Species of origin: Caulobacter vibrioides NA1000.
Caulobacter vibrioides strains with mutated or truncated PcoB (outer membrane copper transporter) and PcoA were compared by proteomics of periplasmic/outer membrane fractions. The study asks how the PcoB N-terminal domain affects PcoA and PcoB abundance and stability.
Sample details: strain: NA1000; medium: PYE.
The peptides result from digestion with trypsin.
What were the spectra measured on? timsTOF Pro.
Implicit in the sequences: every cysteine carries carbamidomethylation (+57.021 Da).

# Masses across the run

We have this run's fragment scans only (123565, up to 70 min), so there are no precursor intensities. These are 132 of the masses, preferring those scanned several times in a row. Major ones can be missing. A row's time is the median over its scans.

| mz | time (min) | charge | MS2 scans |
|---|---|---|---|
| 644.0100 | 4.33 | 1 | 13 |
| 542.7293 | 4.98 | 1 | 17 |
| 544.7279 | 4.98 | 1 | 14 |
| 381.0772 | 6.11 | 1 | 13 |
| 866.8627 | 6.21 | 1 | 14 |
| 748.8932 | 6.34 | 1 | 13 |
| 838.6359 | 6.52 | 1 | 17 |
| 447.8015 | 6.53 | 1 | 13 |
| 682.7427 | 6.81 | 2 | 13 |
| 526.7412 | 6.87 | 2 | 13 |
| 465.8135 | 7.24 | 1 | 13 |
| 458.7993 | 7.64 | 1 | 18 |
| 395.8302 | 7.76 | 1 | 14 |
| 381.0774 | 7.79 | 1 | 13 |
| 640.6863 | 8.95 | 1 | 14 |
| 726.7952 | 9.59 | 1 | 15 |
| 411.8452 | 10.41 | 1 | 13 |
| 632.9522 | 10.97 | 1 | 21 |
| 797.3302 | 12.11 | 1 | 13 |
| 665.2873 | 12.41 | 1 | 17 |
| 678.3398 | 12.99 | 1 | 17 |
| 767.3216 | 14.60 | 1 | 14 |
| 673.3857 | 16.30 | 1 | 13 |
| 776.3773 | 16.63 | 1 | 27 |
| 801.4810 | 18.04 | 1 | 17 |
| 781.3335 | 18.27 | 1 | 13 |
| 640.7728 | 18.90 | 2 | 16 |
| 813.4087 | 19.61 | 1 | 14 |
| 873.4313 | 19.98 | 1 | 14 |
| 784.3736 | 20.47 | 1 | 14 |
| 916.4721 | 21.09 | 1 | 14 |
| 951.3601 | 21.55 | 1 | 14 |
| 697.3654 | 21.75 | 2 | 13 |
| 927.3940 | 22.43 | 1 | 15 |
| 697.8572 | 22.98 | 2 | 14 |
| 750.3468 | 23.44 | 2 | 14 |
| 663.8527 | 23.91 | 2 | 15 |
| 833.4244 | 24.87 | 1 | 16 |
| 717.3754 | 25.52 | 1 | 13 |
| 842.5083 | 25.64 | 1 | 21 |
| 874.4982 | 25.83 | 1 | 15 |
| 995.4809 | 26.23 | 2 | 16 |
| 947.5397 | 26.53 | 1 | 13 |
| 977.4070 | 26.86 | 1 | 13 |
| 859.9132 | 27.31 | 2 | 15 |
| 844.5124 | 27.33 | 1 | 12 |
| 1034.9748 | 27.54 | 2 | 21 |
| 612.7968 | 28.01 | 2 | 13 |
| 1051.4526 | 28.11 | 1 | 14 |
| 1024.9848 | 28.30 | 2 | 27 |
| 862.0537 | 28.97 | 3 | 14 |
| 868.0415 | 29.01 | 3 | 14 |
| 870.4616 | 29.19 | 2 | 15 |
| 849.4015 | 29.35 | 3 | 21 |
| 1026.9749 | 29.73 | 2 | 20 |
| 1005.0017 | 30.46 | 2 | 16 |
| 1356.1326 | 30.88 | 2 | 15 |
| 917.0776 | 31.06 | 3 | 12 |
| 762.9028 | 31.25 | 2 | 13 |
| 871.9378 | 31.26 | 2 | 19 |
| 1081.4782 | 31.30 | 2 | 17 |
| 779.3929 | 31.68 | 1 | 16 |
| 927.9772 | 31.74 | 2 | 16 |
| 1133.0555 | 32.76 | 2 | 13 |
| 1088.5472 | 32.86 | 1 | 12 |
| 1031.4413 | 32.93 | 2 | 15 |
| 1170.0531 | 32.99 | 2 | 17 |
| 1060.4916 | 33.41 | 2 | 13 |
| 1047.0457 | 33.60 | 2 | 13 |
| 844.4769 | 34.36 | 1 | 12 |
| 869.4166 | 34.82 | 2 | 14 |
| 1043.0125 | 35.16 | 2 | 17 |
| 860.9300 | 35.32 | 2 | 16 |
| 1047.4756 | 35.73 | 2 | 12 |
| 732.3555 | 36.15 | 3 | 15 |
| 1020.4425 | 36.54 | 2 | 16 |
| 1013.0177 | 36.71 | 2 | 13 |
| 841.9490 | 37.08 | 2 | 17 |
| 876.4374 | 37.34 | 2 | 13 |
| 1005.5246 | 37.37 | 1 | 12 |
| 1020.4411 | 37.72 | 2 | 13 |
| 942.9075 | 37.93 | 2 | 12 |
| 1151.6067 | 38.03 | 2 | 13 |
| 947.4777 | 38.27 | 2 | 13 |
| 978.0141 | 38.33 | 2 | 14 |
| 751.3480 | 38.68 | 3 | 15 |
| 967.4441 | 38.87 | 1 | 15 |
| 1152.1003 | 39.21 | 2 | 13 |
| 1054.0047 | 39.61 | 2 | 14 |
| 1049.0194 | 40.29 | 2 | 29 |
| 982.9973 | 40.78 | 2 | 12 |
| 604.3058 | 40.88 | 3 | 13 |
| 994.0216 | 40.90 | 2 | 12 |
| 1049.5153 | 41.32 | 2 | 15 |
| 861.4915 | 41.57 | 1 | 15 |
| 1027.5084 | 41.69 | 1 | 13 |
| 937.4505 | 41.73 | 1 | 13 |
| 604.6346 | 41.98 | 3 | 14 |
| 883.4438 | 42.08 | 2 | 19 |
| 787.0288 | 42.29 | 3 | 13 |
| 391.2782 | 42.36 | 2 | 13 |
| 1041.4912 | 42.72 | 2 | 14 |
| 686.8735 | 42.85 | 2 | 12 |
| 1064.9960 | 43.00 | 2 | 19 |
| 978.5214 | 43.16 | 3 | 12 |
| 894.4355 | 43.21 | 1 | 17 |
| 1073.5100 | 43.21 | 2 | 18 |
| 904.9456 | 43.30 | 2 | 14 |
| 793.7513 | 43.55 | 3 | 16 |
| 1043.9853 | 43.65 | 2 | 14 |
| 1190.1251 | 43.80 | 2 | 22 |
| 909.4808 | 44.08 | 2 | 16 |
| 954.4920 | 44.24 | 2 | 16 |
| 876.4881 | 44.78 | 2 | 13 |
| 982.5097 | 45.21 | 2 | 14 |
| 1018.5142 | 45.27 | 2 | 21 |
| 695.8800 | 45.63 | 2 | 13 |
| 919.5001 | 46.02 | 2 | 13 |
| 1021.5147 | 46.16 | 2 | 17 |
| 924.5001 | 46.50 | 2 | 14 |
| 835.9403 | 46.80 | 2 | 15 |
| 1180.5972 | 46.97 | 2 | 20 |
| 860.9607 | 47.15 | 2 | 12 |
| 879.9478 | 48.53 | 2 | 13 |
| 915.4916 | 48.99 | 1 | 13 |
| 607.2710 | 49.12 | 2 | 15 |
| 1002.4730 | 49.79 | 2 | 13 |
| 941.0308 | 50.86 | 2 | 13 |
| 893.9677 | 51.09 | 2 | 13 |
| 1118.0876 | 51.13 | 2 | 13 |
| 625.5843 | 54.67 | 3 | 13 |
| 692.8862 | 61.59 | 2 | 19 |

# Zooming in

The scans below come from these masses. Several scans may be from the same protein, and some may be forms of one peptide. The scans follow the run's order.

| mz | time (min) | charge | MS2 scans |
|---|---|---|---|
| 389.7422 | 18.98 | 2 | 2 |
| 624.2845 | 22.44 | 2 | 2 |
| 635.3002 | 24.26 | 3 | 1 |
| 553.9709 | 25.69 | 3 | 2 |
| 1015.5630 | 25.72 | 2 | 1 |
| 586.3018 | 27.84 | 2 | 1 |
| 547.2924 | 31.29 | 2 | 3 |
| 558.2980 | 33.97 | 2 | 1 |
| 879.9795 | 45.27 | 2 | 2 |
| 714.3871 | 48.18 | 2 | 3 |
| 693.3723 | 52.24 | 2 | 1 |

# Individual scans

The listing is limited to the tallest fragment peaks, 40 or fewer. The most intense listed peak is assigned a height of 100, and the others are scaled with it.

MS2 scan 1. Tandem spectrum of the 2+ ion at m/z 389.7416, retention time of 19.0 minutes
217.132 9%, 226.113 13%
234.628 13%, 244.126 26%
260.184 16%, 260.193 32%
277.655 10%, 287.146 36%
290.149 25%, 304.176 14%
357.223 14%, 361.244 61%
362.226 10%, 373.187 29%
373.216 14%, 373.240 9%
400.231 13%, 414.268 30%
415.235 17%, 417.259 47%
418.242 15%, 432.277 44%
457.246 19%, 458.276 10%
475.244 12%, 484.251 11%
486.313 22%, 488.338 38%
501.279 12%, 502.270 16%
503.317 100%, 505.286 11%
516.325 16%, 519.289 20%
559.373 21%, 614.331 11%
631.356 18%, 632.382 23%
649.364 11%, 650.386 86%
Marked peaks: 260.193: y2 +LK, 361.244: y3 +T, 432.277: y4 +A, 503.317: y5 +A, 650.386: y6 +F, 418.242: b4, 519.289: b5 +T, 632.382: b6 +L, 414.268: y4-H2O, 400.231: b4-H2O, 501.279: b5-H2O, 502.270: b5-NH3, 244.126: internal-AAT, 290.149: internal-FAA
ID: KFAATLK, near certain
Source protein: Two-component response regulator protein (CCNA_01845, A0A0H3C8Y0)

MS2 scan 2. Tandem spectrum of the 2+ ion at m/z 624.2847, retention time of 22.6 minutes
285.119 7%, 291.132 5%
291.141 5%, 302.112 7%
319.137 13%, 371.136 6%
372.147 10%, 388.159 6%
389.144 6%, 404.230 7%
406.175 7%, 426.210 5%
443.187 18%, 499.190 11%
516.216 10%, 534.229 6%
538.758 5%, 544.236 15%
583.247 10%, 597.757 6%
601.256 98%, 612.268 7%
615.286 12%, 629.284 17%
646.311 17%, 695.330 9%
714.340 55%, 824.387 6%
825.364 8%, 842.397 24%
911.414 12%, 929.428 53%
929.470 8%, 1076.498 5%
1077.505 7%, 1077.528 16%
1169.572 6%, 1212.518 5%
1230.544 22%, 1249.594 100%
Marked peaks: 285.119: y2 +HE, 372.147: y3 +S, 443.187: y4 +A, 544.236: y5 +T, 601.256: y6 +G, 714.340: y7 +L, 842.397: y8 +Q, 929.428: y9 +S, 1076.498: y10 +F, 538.758: y10^2, 319.137: b3 +GNF, 406.175: b4 +S, 534.229: b5 +Q, 583.247: y6-H2O, 824.387: y8-H2O, 825.364: y8-NH3, 911.414: y9-H2O, 302.112: b3-NH3, 388.159: b4-H2O, 389.144: b4-NH3, 516.216: b5-H2O, 291.141: a3, 615.286: p-H2O^2
ID: GNFSQLGTASHE, near certain
Source protein: M61 glycyl aminopeptidase (CCNA_02622, A0A0H3CCL1)

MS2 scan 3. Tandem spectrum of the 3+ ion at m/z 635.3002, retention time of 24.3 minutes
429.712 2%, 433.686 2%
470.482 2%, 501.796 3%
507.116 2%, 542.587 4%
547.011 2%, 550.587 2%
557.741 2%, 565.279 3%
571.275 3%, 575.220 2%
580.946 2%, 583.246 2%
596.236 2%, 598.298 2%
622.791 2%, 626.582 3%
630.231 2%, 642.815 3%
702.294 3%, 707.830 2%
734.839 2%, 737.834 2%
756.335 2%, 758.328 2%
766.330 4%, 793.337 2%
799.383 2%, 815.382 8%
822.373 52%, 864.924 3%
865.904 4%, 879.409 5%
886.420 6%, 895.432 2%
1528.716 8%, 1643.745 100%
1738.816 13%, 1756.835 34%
Marked peaks: 702.294: b6, 815.382: b7 +L, 886.420: b8 +A, 1528.716: b14, 1643.745: b15 +D, 822.373: b15^2, 1756.835: b16 +I, 1738.816: b16-H2O, 630.231: internal-PSNTDD
ID: LGACHYLAKPSNTDDIE, likely
Source protein: Two-component response regulator protein (CCNA_01845, A0A0H3C8Y0), if the peptide is right

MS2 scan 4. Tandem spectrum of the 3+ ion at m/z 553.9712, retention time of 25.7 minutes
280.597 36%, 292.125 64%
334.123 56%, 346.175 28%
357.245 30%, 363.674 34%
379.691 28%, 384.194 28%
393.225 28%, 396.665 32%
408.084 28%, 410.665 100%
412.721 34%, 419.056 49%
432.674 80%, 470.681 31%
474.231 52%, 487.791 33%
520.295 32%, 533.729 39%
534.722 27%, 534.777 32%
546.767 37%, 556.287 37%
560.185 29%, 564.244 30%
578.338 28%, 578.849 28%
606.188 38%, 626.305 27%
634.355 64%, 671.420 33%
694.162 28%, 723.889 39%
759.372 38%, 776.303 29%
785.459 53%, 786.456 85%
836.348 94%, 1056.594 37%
Marked peaks: 357.245: y3 +PLK, 785.459: y8, 393.225: y8^2, 1056.594: y11 +TAV, 578.338: y12^2 +V, 723.889: y14^2 +YQ, 520.295: y11-NH3^2, 759.372: b7-NH3
ID: NVYQVTAVDGAGKPLK, very likely
Source protein: M61 glycyl aminopeptidase (CCNA_02622, A0A0H3CCL1)

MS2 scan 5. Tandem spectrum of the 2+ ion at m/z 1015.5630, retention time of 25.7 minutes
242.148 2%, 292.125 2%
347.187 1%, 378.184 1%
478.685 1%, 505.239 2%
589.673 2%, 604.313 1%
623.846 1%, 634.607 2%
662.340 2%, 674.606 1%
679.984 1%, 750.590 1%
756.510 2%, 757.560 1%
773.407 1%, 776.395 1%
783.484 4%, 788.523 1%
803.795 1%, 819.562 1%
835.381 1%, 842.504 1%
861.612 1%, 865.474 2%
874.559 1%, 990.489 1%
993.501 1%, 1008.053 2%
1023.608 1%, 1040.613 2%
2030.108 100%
Marked peaks: 1040.613: y10, 505.239: b4, 604.313: b5 +V, 776.395: b7 +TA, 990.489: b9 +VD, 1023.608: y10-NH3, 2030.108: p
ID: NVYQVTAVDGAGKPLKVDR, toss-up
Source protein: M61 glycyl aminopeptidase (CCNA_02622, A0A0H3CCL1), if the peptide is right

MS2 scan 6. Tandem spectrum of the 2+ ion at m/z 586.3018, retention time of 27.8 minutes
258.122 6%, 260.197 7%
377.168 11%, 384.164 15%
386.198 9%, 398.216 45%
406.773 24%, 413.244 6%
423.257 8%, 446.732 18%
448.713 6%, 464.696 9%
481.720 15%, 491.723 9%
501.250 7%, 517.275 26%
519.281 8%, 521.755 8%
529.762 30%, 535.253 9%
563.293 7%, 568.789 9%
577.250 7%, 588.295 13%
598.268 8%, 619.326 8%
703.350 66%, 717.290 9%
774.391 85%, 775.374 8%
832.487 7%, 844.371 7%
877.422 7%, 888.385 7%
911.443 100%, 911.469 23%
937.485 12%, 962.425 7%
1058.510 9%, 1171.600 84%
Marked peaks: 517.275: y4, 703.350: y5 +W, 774.391: y6 +A, 911.443: y7 +H, 1058.510: y8 +F, 529.762: y8^2, 398.216: b3 +LFH, 386.198: y3-NH3, 1171.600: p, 258.122: internal-AW
ID: LFHAWNVER, near certain
Source protein: M61 glycyl aminopeptidase (CCNA_02622, A0A0H3CCL1)

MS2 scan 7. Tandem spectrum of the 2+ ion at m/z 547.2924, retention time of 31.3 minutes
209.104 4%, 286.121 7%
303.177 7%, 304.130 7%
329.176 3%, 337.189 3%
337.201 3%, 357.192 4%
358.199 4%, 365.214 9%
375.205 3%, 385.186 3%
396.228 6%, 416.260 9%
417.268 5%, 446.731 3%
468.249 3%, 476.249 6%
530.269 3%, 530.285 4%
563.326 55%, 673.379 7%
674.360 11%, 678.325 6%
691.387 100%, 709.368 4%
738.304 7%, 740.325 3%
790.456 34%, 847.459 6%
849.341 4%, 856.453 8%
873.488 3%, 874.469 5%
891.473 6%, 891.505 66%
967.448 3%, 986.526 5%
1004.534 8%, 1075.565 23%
Marked peaks: 303.177: y2 +QR, 416.260: y3 +I, 563.326: y4 +F, 691.387: y5 +Q, 790.456: y6 +V, 891.505: y7 +T, 304.130: b3 +AMT, 678.325: b6 +VQF, 674.360: y5-NH3, 873.488: y7-H2O, 874.469: y7-NH3, 1004.534: y8-H2O, 286.121: b3-H2O, 385.186: b4-H2O, 375.205: internal-VQF, 476.249: internal-TVQF
ID: AMTVQFIQR, near certain
Source protein: M61 glycyl aminopeptidase (CCNA_02622, A0A0H3CCL1)

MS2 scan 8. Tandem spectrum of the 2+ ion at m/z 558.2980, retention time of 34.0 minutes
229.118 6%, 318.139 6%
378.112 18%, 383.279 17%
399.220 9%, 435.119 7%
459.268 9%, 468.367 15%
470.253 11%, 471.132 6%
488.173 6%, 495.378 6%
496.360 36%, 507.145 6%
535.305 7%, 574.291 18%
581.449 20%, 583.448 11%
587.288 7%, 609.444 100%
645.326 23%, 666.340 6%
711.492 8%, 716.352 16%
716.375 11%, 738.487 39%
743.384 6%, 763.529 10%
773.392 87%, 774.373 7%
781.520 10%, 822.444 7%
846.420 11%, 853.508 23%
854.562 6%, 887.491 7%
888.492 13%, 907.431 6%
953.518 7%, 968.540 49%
Marked peaks: 378.112: y3 +DDE, 846.420: y7, 383.279: b3 +RLI, 496.360: b4 +L, 609.444: b5 +I, 738.487: b6 +E, 853.508: b7 +D, 968.540: b8 +D, 468.367: a4, 581.449: a5
ID: RLILIEDDE, near certain
Source protein: Two-component response regulator protein (CCNA_01845, A0A0H3C8Y0)

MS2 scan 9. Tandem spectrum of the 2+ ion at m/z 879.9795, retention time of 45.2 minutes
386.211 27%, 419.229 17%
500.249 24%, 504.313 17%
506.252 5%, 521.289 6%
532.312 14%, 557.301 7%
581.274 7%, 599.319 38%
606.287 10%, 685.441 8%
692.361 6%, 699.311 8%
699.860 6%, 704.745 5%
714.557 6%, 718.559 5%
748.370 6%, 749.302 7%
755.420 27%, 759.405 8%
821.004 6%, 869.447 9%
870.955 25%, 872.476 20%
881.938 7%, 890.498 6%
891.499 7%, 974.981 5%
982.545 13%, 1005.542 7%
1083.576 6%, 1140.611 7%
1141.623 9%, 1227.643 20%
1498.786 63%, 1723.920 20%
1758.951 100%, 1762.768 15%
Marked peaks: 386.211: y4, 500.249: y5 +N, 599.319: y6 +V, 755.420: y8 +GV, 869.447: y9 +N, 982.545: y10 +L, 1083.576: y11 +T, 1140.611: y12 +G, 1227.643: y13 +S, 1498.786: y16 +TGL, 419.229: b4, 532.312: b5 +L, 890.498: b9, 759.405: b8-H2O, 872.476: b9-H2O, 1758.951: p, 1141.623: y12+i
ID: FLTGLSGTLNGVVNGPGR, near certain
Source protein: M61 glycyl aminopeptidase (CCNA_02622, A0A0H3CCL1)

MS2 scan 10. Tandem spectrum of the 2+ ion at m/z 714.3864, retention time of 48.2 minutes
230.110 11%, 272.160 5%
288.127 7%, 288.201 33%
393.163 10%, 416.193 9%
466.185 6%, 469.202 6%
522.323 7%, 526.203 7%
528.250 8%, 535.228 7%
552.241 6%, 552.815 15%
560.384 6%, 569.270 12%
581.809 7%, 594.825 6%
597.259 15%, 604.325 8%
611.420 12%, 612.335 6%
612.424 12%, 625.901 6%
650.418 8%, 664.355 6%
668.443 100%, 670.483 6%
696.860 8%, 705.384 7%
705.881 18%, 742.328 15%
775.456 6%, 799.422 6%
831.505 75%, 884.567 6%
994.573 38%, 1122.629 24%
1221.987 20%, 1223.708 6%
Marked peaks: 288.201: y2 +IR, 611.420: y5 +PLL, 668.443: y6 +G, 831.505: y7 +Y, 994.573: y8 +Y, 1122.629: y9 +Q, 612.335: y10^2 +T, 597.259: b5, 288.127: b3-H2O, 416.193: b4-H2O, 742.328: b6-H2O, 569.270: a5, 705.384: p-H2O^2, 705.881: p-NH3^2, 230.110: internal-TQ
ID: GFTQYYGPLLIR, near certain
Source protein: M61 glycyl aminopeptidase (CCNA_02622, A0A0H3CCL1)

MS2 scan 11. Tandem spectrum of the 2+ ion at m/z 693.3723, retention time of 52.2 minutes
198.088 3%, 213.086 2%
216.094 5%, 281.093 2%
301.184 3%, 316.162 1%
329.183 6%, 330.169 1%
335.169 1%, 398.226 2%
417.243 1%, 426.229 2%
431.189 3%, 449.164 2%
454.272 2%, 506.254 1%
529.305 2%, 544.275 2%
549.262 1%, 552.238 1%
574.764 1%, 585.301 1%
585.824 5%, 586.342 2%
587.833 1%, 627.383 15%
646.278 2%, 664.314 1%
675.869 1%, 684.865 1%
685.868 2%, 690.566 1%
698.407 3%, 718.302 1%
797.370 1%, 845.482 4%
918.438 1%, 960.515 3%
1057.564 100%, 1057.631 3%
Marked peaks: 417.243: y3 +LER, 627.383: y5 +PL, 698.407: y6 +A, 845.482: y7 +F, 960.515: y8 +D, 1057.564: y9 +P, 585.824: y10^2 +L, 216.094: b3 +GSA, 329.183: b4 +L, 426.229: b5 +P, 198.088: b3-H2O, 301.184: a4, 684.865: p-NH3^2, 213.086: internal-PD, 316.162: internal-FAP, 431.189: internal-PDFA
ID: GSALPDFAPLLER, near certain
Source protein: M61 glycyl aminopeptidase (CCNA_02622, A0A0H3CCL1)

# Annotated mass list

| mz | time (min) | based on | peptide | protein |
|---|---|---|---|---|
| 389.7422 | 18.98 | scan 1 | KFAATLK | Two-component response regulator protein (A0A0H3C8Y0) |
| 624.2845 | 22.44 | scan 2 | GNFSQLGTASHE | M61 glycyl aminopeptidase (A0A0H3CCL1) |
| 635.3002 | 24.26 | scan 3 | LGACHYLAKPSNTDDIE (uncertain) | Two-component response regulator protein (A0A0H3C8Y0), if the peptide is right |
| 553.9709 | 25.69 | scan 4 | NVYQVTAVDGAGKPLK | M61 glycyl aminopeptidase (A0A0H3CCL1) |
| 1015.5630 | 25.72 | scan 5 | NVYQVTAVDGAGKPLKVDR (uncertain) | M61 glycyl aminopeptidase (A0A0H3CCL1), if the peptide is right |
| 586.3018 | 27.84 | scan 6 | LFHAWNVER | M61 glycyl aminopeptidase (A0A0H3CCL1) |
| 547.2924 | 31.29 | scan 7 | AMTVQFIQR | M61 glycyl aminopeptidase (A0A0H3CCL1) |
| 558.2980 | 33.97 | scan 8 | RLILIEDDE | Two-component response regulator protein (A0A0H3C8Y0) |
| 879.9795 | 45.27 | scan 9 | FLTGLSGTLNGVVNGPGR | M61 glycyl aminopeptidase (A0A0H3CCL1) |
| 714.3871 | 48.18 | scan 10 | GFTQYYGPLLIR | M61 glycyl aminopeptidase (A0A0H3CCL1) |
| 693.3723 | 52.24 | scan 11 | GSALPDFAPLLER | M61 glycyl aminopeptidase (A0A0H3CCL1) |

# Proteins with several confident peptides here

- Scans 1 and 8: 2 peptides of Two-component response regulator protein (CCNA_01845, A0A0H3C8Y0). These scans cover residues 6-21 of its 177 residues. Scan 3 may belong here too.
- Scans 2, 4, 6, 7, 9, 10 and 11: 7 peptides of M61 glycyl aminopeptidase (CCNA_02622, A0A0H3CCL1). These scans cover residues 78-93, 288-308, 333-344, 354-371, 474-486 and 562-570 of its 618 residues. Scan 5 may belong here too.